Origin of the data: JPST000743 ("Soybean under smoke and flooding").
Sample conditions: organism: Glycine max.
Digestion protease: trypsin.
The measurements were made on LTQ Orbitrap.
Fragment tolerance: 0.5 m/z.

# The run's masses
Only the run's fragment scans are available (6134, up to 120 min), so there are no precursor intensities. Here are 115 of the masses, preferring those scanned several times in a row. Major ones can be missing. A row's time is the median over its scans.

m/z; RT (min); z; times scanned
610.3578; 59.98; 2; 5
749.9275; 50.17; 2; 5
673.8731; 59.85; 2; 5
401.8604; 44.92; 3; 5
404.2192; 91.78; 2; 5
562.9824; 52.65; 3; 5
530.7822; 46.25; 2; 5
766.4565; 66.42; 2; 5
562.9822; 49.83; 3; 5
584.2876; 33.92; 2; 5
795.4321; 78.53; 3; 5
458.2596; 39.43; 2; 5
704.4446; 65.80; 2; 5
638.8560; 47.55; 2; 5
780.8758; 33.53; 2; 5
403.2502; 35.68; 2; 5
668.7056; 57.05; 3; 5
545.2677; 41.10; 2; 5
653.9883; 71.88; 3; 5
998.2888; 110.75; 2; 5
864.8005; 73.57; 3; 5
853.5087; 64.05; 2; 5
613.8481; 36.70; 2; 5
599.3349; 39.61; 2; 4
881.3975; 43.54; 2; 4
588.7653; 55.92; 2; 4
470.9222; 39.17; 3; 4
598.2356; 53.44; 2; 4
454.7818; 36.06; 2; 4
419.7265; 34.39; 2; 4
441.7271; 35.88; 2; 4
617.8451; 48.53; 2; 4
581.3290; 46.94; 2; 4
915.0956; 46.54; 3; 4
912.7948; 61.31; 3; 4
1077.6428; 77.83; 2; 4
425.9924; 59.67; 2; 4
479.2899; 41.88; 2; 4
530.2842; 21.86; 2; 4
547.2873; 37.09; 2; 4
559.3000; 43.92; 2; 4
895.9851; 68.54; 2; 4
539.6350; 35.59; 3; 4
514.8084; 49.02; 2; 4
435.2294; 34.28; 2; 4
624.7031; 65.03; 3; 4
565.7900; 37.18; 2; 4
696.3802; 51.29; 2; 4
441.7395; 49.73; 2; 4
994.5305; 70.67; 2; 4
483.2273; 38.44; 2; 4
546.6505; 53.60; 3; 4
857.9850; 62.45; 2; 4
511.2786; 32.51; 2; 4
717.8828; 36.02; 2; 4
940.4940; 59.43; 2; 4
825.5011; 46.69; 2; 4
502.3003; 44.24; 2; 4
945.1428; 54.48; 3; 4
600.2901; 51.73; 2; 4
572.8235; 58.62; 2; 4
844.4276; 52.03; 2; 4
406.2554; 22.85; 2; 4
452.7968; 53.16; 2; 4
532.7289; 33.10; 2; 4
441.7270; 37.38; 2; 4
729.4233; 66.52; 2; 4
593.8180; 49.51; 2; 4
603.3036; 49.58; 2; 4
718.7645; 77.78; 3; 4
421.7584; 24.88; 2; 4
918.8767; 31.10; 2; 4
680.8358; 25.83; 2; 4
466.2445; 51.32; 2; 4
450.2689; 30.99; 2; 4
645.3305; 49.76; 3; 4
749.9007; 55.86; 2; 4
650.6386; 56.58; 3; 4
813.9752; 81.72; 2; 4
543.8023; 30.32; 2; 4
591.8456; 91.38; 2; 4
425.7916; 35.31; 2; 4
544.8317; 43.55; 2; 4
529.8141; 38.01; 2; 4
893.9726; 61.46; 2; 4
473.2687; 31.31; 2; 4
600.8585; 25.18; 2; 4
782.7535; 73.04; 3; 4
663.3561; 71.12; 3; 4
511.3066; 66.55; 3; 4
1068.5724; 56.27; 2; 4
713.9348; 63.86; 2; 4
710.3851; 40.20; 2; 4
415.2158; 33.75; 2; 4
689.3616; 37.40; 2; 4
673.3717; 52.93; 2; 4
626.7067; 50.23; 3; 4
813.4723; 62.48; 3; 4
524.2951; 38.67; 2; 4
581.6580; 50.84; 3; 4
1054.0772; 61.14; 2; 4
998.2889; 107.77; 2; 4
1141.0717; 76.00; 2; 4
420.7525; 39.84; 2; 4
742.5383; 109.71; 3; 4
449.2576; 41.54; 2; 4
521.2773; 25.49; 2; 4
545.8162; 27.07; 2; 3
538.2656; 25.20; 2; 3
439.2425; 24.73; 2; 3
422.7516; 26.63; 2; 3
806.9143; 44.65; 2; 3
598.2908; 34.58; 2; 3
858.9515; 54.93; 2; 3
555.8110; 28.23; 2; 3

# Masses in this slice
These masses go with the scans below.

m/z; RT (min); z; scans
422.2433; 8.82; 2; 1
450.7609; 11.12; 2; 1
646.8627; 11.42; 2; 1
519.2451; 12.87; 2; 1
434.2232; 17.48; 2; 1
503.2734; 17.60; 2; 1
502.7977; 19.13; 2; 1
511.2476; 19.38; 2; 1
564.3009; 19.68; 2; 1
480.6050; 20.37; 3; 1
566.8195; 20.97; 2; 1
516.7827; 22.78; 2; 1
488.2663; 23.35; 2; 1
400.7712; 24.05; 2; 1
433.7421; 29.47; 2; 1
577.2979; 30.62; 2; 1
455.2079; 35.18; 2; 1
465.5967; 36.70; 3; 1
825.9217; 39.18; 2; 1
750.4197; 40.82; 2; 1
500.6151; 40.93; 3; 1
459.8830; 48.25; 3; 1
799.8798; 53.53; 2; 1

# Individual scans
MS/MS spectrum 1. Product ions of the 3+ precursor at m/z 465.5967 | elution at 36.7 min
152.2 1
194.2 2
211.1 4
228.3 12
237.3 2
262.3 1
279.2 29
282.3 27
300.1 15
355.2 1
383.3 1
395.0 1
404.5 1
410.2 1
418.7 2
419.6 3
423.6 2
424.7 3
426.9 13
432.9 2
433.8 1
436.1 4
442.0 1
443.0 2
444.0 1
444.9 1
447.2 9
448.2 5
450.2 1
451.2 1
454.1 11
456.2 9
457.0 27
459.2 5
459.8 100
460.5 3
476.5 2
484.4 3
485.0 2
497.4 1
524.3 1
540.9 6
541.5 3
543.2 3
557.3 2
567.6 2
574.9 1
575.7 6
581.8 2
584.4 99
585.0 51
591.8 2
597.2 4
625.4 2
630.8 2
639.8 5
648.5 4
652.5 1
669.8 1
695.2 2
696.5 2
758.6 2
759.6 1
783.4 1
Call: VQSLDSLQHVLR (prob. 99%)
Fragment assignments: 211.1 -> b2-NH3, 228.3 -> b2, 279.2 -> y7-H2O+++ or y7-NH3+++, 426.9 -> y7++, 459.8 -> prec-H2O+++, 484.4 -> y8++, 540.9 -> y9++, 543.2 -> b5, 584.4 -> y10++, 648.5 -> y11++

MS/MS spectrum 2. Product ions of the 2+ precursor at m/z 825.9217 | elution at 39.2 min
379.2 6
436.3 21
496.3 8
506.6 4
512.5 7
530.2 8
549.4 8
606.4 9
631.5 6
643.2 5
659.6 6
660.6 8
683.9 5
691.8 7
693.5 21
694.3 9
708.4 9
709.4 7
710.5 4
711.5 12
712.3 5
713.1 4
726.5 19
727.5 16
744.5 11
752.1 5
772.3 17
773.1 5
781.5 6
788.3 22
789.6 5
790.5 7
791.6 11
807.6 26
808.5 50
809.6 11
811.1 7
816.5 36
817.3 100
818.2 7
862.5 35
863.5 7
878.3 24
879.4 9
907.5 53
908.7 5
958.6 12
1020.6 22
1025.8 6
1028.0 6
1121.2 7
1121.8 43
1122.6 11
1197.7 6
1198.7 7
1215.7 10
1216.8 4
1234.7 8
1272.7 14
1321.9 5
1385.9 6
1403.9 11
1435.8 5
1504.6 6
Call: TNNSLTIVDSGIGMTK (prob. 99%)
Fragment assignments: 379.2 -> y3, 436.3 -> y4, 530.2 -> b5, 549.4 -> y5, 606.4 -> y6, 631.5 -> b6, 693.5 -> y7, 694.3 -> y7 iso1, 726.5 -> b7-H2O, 744.5 -> b7, 790.5 -> y8-H2O, 808.5 -> y8, 809.6 -> y8 iso1, 817.3 -> prec-H2O++, 907.5 -> y9, 908.7 -> y9 iso1, 958.6 -> b9, 1020.6 -> y10, 1121.8 -> y11, 1122.6 -> y11 iso1, 1197.7 -> b12-H2O, 1198.7 -> b12-NH3, 1215.7 -> b12, 1234.7 -> y12, 1272.7 -> b13, 1321.9 -> y13, 1385.9 -> b14-H2O, 1403.9 -> b14, 1435.8 -> y14

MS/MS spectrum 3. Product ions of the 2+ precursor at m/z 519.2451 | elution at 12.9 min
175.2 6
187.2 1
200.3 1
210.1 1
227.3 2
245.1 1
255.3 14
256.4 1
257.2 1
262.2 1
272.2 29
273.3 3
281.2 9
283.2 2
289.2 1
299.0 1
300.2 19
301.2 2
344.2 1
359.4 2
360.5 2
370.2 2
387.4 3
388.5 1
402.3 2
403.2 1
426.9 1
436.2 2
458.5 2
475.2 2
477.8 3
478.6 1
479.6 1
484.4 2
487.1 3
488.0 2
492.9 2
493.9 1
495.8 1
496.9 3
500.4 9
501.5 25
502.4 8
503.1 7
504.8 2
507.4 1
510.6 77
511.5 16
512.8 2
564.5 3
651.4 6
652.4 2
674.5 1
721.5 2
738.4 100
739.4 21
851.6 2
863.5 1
Call: WISSQM[+15.9949]NR (prob. 99%)
Fragment assignments: 175.2 -> y1, 272.2 -> a2 or y2-NH3, 300.2 -> b2, 359.4 -> a3, 387.4 -> b3, 510.6 -> prec-H2O++, 564.5 -> y4, 651.4 -> y5, 652.4 -> y5 iso1, 738.4 -> y6, 739.4 -> y6 iso1, 851.6 -> y7

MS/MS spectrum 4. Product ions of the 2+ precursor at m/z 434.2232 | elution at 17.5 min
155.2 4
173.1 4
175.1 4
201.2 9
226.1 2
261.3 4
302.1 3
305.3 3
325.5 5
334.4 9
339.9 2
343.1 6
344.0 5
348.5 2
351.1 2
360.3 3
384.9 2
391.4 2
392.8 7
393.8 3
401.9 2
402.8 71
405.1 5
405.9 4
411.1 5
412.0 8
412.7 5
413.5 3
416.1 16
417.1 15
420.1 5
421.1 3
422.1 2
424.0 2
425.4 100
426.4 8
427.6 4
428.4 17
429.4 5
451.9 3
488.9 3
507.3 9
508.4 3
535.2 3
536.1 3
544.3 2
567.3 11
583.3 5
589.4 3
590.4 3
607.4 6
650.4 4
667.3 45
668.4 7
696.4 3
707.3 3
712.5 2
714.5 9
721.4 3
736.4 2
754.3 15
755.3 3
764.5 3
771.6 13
Call: LSC[+57.0215]FVNK (prob. 99%)
Fragment assignments: 173.1 -> a2, 201.2 -> b2, 261.3 -> y2, 334.4 -> y5++, 360.3 -> y3, 425.4 -> prec-H2O++, 507.3 -> y4, 508.4 -> y4 iso1, 589.4 -> b5-H2O, 607.4 -> b5, 667.3 -> y5, 668.4 -> y5 iso1, 721.4 -> b6, 736.4 -> y6-H2O, 754.3 -> y6, 755.3 -> y6 iso1

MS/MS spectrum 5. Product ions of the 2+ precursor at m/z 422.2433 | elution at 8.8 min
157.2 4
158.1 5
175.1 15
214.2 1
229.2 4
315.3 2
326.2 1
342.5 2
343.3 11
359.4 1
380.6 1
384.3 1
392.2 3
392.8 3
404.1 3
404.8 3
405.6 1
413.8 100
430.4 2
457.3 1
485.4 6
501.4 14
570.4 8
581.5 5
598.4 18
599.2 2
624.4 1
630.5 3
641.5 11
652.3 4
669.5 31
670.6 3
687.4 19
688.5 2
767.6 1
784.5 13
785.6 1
Call: RGEAALAR (prob. 99%)
Fragment assignments: 157.2 -> y1-H2O, 175.1 -> y1, 214.2 -> b2, 229.2 -> y2-NH3, 343.3 -> b3, 485.4 -> b5, 501.4 -> y5, 570.4 -> a6, 581.5 -> b6-NH3, 598.4 -> b6, 599.2 -> b6 iso1, 630.5 -> y6, 641.5 -> a7, 652.3 -> b7-NH3, 669.5 -> b7, 670.6 -> b7 iso1, 687.4 -> y7, 688.5 -> y7 iso1

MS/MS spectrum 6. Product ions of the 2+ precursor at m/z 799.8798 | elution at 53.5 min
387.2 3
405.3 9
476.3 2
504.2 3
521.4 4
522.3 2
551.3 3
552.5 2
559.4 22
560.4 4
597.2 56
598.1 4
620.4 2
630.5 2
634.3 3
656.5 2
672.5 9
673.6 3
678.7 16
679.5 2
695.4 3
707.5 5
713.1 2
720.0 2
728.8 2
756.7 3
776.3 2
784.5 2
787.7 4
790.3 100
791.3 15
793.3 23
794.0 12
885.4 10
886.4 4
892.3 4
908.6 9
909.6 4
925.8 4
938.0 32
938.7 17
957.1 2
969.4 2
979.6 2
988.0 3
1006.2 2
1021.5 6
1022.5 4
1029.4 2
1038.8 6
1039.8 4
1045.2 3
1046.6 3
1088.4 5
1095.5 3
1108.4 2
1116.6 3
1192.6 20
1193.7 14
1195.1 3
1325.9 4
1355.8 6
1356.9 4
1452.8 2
Call: SWVQEYVSFYYK (prob. 90%)
Fragment assignments: 620.4 -> y4, 707.5 -> y5, 776.3 -> b6-NH3, 793.3 -> b6, 892.3 -> b7, 969.4 -> y7, 1108.4 -> b9-H2O

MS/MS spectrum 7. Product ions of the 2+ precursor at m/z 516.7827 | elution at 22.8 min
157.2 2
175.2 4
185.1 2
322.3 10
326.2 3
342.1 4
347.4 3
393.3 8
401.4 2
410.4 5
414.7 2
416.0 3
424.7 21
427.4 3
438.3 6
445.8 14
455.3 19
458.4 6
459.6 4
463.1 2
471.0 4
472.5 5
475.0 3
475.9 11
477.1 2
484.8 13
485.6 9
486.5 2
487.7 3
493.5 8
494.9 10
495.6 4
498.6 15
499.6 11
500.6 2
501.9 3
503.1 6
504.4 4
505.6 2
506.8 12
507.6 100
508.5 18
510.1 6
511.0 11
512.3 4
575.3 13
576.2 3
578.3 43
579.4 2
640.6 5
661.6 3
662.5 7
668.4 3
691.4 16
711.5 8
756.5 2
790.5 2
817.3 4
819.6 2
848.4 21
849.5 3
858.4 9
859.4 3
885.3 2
Call: AAAQIGQAFR (prob. 99%)
Fragment assignments: 157.2 -> y1-H2O, 175.2 -> y1, 322.3 -> y2, 393.3 -> y3, 438.3 -> b5-NH3, 445.8 -> y8++, 455.3 -> b5, 504.4 -> y4-NH3, 507.6 -> prec-H2O++, 512.3 -> b6, 578.3 -> y5, 579.4 -> y5 iso1, 640.6 -> b7, 691.4 -> y6, 711.5 -> b8, 819.6 -> y7, 858.4 -> b9, 859.4 -> b9 iso1

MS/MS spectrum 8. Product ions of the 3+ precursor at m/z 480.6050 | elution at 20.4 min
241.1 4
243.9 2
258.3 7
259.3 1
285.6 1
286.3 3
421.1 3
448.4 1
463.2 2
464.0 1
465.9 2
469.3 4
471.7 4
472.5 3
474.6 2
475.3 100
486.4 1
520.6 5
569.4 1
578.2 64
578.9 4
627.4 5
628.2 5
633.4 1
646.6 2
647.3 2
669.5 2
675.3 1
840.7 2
Call: WVDAKPEKPTIR (prob. 99%)
Fragment assignments: 243.9 -> y4++, 258.3 -> a2, 286.3 -> b2, 421.1 -> y7++, 486.4 -> y4, 520.6 -> y9++, 578.2 -> y10++, 627.4 -> y11++, 840.7 -> y7

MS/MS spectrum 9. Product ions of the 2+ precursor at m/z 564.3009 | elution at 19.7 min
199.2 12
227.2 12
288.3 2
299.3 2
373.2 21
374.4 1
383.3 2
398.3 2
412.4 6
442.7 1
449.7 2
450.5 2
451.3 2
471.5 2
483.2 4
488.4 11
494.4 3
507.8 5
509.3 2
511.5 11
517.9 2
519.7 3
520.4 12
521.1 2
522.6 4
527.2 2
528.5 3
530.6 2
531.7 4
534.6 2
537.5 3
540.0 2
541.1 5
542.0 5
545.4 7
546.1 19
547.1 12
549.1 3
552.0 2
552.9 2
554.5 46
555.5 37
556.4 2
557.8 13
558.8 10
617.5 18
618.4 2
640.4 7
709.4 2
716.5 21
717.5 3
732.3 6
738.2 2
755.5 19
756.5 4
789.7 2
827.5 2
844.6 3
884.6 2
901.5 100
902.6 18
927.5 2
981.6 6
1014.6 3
Call: IIGQVEDPEK (prob. 99%)
Fragment assignments: 199.2 -> a2, 227.2 -> b2, 373.2 -> y3, 374.4 -> y3 iso1, 412.4 -> b4, 451.3 -> y8++, 488.4 -> y4, 494.4 -> b5-NH3, 507.8 -> y9++, 511.5 -> b5, 617.5 -> y5, 618.4 -> y5 iso1, 640.4 -> b6, 716.5 -> y6, 717.5 -> y6 iso1, 755.5 -> b7, 756.5 -> b7 iso1, 844.6 -> y7, 884.6 -> y8-NH3, 901.5 -> y8, 902.6 -> y8 iso1, 981.6 -> b9, 1014.6 -> y9

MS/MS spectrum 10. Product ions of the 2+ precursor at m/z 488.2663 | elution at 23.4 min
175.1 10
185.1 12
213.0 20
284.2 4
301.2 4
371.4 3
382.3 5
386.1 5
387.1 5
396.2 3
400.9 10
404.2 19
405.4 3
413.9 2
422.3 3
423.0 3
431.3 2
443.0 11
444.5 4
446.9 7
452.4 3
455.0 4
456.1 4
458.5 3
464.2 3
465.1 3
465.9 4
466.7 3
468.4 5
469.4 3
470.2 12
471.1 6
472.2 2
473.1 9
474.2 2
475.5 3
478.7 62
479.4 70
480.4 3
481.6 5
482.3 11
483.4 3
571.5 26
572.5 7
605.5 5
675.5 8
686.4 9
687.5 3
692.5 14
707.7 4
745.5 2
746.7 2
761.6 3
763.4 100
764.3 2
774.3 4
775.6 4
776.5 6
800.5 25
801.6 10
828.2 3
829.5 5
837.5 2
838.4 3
Call: VIAWTSGNK (prob. 80%); or LVASDPAFR (prob. 10%)
Another sequence also explains some of the peaks.
Fragment assignments for the leading candidate: 185.1 -> a2, 213.0 -> b2, 284.2 -> b3, 301.2 -> y3-NH3, 387.1 -> y4-H2O, 452.4 -> b4-H2O, 470.2 -> b4, 479.4 -> prec-H2O++, 571.5 -> b5, 572.5 -> b5 iso1, 692.5 -> y6, 763.4 -> y7, 764.3 -> y7 iso1, 829.5 -> b8

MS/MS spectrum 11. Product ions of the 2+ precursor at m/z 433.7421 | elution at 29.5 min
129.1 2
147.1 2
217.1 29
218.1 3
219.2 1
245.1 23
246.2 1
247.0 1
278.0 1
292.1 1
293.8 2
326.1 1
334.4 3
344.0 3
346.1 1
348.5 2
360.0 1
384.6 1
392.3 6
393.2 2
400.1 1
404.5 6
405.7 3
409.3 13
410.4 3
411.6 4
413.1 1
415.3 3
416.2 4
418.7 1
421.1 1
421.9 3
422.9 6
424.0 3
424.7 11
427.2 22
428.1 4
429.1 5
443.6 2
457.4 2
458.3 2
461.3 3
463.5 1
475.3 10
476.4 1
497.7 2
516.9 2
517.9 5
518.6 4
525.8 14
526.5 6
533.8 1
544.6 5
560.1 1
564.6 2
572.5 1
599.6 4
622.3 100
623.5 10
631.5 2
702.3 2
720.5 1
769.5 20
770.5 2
Call: PFFASGLK (prob. 60%); or PFFASVAK (prob. 15%); or none of these (prob. 25%)
Another sequence also explains some of the peaks.
Fragment assignments for the leading candidate: 217.1 -> a2, 245.1 -> b2, 392.3 -> b3, 393.2 -> b3 iso1, 424.7 -> prec-H2O++, 475.3 -> y5, 476.4 -> y5 iso1, 622.3 -> y6, 623.5 -> y6 iso1, 702.3 -> b7-H2O, 769.5 -> y7, 770.5 -> y7 iso1

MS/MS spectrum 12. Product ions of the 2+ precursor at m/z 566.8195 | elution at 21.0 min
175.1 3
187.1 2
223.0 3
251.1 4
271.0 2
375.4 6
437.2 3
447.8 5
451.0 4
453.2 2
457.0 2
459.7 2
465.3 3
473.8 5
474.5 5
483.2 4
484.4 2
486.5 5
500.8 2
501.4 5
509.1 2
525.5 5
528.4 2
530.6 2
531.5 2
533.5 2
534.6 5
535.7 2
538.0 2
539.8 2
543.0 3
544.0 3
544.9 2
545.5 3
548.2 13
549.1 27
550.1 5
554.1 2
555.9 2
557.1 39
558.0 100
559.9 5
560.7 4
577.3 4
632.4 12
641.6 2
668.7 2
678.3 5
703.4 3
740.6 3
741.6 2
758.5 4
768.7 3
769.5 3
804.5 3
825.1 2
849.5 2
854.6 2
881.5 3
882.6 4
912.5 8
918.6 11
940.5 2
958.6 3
Call: no peptide assigned

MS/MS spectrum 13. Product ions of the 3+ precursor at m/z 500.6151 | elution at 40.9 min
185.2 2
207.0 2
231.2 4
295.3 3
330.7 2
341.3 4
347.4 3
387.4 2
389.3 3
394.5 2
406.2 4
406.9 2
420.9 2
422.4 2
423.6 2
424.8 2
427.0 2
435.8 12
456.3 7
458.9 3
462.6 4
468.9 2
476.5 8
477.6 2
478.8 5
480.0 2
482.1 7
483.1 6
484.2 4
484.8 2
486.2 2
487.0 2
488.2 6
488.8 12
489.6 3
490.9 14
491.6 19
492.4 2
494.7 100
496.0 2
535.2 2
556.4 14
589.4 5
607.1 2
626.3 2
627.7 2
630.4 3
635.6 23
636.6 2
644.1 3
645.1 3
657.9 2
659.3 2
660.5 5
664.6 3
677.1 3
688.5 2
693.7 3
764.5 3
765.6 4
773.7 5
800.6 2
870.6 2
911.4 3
Call: DDGTLKPLAIELSK (prob. 99%)
Fragment assignments: 231.2 -> b2, 347.4 -> y3, 389.3 -> b4, 420.9 -> b8++, 435.8 -> y8++, 476.5 -> y4, 477.6 -> y4 iso1, 490.9 -> y9-H2O++, 491.6 -> y9-NH3++, 494.7 -> prec-H2O+++, 556.4 -> y10++, 589.4 -> y5, 607.1 -> y11++, 630.4 -> b6, 635.6 -> y12++, 660.5 -> y6, 773.7 -> y7, 870.6 -> y8

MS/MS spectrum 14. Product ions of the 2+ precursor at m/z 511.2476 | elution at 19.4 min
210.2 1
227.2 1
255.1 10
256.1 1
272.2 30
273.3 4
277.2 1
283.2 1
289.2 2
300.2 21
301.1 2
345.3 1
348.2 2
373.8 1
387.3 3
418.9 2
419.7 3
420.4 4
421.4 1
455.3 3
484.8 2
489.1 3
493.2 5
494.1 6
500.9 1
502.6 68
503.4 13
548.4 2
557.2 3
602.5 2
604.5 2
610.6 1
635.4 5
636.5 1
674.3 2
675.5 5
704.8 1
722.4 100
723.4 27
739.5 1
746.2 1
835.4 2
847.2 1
Compared with scan 3, the neutral mass is about 16.00 Da lighter. Recurring here: that scan's b2 and b3. Moved by the same mass: scan 3's y5 to 635.4, y6 to 722.4.
Call: WISSQMNR (prob. 99%)
Fragment assignments: 272.2 -> a2 or y2-NH3, 289.2 -> y2, 300.2 -> b2, 387.3 -> b3, 420.4 -> y3, 421.4 -> y3 iso1, 502.6 -> prec-H2O++, 602.5 -> b5, 635.4 -> y5, 636.5 -> y5 iso1, 722.4 -> y6, 723.4 -> y6 iso1

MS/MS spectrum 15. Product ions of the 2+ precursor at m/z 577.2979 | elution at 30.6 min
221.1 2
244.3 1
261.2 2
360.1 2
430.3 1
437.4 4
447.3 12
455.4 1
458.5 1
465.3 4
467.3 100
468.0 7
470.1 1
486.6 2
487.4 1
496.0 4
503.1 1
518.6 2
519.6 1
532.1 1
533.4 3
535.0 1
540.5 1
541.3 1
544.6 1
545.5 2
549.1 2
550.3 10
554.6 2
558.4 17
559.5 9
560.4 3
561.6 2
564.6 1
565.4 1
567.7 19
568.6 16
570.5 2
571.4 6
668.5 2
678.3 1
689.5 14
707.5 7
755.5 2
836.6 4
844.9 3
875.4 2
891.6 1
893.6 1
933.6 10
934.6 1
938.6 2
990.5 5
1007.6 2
Call: YGPFIESVNK (prob. 99%)
Fragment assignments: 261.2 -> y2, 437.4 -> a4, 447.3 -> y4 or b4-H2O, 465.3 -> b4, 467.3 -> y8++, 496.0 -> y9++, 550.3 -> a5, 558.4 -> y5-H2O, 689.5 -> y6, 707.5 -> b6, 836.6 -> y7, 933.6 -> y8, 934.6 -> y8 iso1, 990.5 -> b9-NH3

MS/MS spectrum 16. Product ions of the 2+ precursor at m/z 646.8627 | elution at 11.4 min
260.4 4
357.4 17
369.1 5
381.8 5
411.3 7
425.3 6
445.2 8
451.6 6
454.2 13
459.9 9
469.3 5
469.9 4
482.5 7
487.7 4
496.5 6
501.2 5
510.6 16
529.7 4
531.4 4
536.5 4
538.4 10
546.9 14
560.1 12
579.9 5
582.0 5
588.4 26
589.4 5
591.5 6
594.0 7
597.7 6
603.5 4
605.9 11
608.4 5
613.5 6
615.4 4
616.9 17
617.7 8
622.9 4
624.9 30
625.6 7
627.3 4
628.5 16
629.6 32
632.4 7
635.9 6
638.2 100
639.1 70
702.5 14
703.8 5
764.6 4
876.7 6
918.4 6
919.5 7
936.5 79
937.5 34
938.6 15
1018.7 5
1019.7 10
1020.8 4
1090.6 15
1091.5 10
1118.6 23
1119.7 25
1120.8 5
Call: VTRPHGNSGIVR (prob. 99%)
Fragment assignments: 357.4 -> b3, 454.2 -> b4, 459.9 -> y9-H2O++, 510.6 -> b10++, 531.4 -> y5, 546.9 -> y10++, 560.1 -> b11++, 588.4 -> y11-H2O++, 591.5 -> b5, 628.5 -> y6-NH3, 638.2 -> prec-H2O++, 702.5 -> y7, 919.5 -> y9-NH3, 936.5 -> y9, 937.5 -> y9 iso1, 1019.7 -> b10, 1020.8 -> b10 iso1, 1090.6 -> a11, 1118.6 -> b11

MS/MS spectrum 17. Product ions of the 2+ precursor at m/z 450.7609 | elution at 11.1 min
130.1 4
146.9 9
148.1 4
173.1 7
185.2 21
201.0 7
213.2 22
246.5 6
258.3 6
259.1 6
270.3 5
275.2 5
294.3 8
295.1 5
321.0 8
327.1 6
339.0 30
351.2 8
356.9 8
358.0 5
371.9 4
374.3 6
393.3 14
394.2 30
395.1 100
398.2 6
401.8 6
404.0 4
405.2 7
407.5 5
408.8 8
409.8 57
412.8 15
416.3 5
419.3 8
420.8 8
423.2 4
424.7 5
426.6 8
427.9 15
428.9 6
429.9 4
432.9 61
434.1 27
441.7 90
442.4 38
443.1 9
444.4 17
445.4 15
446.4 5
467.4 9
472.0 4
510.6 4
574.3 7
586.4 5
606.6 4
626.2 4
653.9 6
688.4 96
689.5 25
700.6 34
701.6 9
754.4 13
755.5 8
Call: VINEAVQK (prob. 99%)
Fragment assignments: 130.1 -> y1-NH3, 146.9 -> y1, 185.2 -> a2, 213.2 -> b2, 275.2 -> y2, 327.1 -> b3, 374.3 -> y3, 441.7 -> prec-H2O++, 574.3 -> y5, 626.2 -> b6, 688.4 -> y6, 689.5 -> y6 iso1, 754.4 -> b7, 755.5 -> b7 iso1

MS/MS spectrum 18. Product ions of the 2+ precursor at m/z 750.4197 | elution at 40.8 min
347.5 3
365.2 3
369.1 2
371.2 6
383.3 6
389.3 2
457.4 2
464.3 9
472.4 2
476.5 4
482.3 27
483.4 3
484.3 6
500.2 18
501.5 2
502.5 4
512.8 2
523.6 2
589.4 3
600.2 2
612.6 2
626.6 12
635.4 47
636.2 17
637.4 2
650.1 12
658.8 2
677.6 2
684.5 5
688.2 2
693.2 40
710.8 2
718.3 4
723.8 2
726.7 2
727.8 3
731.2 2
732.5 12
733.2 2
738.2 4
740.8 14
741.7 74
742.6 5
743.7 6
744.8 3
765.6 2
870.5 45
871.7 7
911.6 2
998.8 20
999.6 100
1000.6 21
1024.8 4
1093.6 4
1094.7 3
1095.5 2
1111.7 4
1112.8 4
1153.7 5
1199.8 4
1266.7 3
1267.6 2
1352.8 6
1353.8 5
Same neutral mass as scan 13, in a different charge state and at about the same time. Shared peaks include scan 13's b4, y4, y5, y8 and y12++.
Call: DDGTLKPLAIELSK (prob. 99%)
Fragment assignments: 371.2 -> b4-H2O, 389.3 -> b4, 476.5 -> y4, 484.3 -> b5-H2O, 500.2 -> y9++, 589.4 -> y5, 626.6 -> y12-H2O++, 635.4 -> y12++, 693.2 -> y13++, 741.7 -> prec-H2O++, 870.5 -> y8, 871.7 -> y8 iso1, 911.6 -> b9, 998.8 -> y9, 1024.8 -> b10, 1111.7 -> y10, 1153.7 -> b11, 1266.7 -> b12, 1267.6 -> b12 iso1

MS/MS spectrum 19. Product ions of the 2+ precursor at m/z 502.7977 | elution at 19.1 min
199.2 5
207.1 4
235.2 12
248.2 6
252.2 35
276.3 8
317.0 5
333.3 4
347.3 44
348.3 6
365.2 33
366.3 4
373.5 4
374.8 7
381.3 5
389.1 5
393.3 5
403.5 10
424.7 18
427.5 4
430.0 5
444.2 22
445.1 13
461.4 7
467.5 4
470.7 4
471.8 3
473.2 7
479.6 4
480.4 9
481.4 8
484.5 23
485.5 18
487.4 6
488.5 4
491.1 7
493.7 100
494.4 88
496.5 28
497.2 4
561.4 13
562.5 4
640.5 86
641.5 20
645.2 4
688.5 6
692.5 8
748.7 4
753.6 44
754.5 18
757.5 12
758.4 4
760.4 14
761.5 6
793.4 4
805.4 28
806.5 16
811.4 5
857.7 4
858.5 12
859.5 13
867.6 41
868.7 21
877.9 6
Call: HNIPVPVTK (prob. 99%)
Fragment assignments: 235.2 -> b2-NH3, 248.2 -> y2, 252.2 -> b2, 347.3 -> y3, 365.2 -> b3, 366.3 -> b3 iso1, 444.2 -> y4 or b4-H2O, 493.7 -> prec-H2O++, 561.4 -> b5, 562.5 -> b5 iso1, 640.5 -> y6, 641.5 -> y6 iso1, 753.6 -> y7, 754.5 -> y7 iso1, 757.5 -> b7, 758.4 -> b7 iso1, 858.5 -> b8, 867.6 -> y8, 868.7 -> y8 iso1

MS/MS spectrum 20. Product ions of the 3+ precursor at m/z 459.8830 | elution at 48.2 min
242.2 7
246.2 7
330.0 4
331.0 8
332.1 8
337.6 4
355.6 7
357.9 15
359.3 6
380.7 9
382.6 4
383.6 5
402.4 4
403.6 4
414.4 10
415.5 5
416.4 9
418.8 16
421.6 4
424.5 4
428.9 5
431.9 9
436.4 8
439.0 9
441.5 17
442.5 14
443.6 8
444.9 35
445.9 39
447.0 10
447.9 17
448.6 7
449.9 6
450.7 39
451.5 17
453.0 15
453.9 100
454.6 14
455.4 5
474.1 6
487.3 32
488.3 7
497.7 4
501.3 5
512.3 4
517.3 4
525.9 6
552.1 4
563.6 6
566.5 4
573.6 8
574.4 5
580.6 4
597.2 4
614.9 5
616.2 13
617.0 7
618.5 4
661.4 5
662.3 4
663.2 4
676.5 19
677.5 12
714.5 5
Call: RDSDQDSSRPSK (prob. 95%)
Fragment assignments: 445.9 -> b8++, 453.0 -> y8++, 453.9 -> prec-H2O+++, 487.3 -> y4, 488.3 -> y4 iso1, 616.2 -> b11++, 661.4 -> y6

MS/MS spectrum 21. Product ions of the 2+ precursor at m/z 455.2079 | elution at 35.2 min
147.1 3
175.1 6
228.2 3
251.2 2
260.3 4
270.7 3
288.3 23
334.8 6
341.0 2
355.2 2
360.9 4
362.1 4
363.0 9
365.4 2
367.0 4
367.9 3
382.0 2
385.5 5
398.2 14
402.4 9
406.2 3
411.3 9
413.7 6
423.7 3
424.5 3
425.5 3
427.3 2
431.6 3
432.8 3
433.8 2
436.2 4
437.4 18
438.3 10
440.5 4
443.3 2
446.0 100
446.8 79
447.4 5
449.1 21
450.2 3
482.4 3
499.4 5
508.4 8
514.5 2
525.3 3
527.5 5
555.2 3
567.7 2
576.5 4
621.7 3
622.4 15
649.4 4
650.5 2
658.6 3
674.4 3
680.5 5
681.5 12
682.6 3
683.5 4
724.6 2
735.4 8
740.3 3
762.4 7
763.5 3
Call: unassigned

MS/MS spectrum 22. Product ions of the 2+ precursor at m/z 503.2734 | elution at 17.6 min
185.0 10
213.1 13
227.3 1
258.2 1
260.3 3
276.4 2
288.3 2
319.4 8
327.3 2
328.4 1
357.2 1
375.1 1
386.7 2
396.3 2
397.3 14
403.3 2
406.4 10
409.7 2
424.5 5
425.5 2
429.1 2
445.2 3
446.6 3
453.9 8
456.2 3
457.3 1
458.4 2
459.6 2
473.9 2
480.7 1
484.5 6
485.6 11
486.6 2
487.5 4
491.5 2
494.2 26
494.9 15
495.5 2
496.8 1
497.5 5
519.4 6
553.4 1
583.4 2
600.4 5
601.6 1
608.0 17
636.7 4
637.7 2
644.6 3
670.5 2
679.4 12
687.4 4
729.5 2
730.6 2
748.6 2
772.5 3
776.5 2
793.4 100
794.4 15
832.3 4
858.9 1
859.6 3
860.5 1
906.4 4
Call: VLNC[+57.0215]ISTAK (prob. 99%)
Fragment assignments: 185.0 -> a2, 213.1 -> b2, 260.3 -> y5++, 319.4 -> y3, 327.3 -> b3, 397.3 -> y7++, 406.4 -> y4, 453.9 -> y8++, 487.5 -> b4, 494.2 -> prec-H2O++, 519.4 -> y5, 600.4 -> b5, 601.6 -> b5 iso1, 679.4 -> y6, 687.4 -> b6, 793.4 -> y7, 794.4 -> y7 iso1, 859.6 -> b8, 860.5 -> b8 iso1, 906.4 -> y8

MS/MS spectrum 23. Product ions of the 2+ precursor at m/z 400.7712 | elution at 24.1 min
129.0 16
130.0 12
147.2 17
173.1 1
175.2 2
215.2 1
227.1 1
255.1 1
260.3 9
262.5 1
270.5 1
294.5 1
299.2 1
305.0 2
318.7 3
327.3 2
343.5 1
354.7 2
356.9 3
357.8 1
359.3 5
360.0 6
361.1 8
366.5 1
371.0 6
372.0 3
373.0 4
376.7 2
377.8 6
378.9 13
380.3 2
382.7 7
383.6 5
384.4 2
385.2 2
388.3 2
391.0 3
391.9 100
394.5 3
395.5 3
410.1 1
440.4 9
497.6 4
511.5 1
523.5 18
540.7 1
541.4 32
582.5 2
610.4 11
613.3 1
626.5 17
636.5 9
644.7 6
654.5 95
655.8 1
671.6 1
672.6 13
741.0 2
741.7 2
Call: RGILTLK (prob. 80%); or none of these (prob. 20%)
Fragment assignments: 147.2 -> y1, 260.3 -> y2, 391.9 -> prec-H2O++, 440.4 -> b4, 523.5 -> b5-H2O, 541.4 -> b5, 626.5 -> y6-H2O or a6, 636.5 -> b6-H2O, 644.7 -> y6, 654.5 -> b6

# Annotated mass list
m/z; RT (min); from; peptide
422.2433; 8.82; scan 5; RGEAALAR
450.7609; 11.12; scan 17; VINEAVQK
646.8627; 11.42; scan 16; VTRPHGNSGIVR
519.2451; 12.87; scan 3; WISSQM[+15.9949]NR
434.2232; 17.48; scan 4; LSC[+57.0215]FVNK
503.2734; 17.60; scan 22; VLNC[+57.0215]ISTAK
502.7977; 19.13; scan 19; HNIPVPVTK
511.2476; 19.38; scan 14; WISSQMNR
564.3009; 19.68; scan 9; IIGQVEDPEK
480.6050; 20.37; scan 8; WVDAKPEKPTIR
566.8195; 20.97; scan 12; not assigned
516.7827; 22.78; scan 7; AAAQIGQAFR
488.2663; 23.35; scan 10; VIAWTSGNK (uncertain)
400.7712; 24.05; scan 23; RGILTLK (uncertain)
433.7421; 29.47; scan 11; PFFASGLK (uncertain)
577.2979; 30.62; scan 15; YGPFIESVNK
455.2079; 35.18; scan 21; not assigned
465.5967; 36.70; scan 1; VQSLDSLQHVLR
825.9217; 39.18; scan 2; TNNSLTIVDSGIGMTK
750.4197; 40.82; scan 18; DDGTLKPLAIELSK
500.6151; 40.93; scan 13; DDGTLKPLAIELSK
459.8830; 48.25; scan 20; RDSDQDSSRPSK
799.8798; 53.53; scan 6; SWVQEYVSFYYK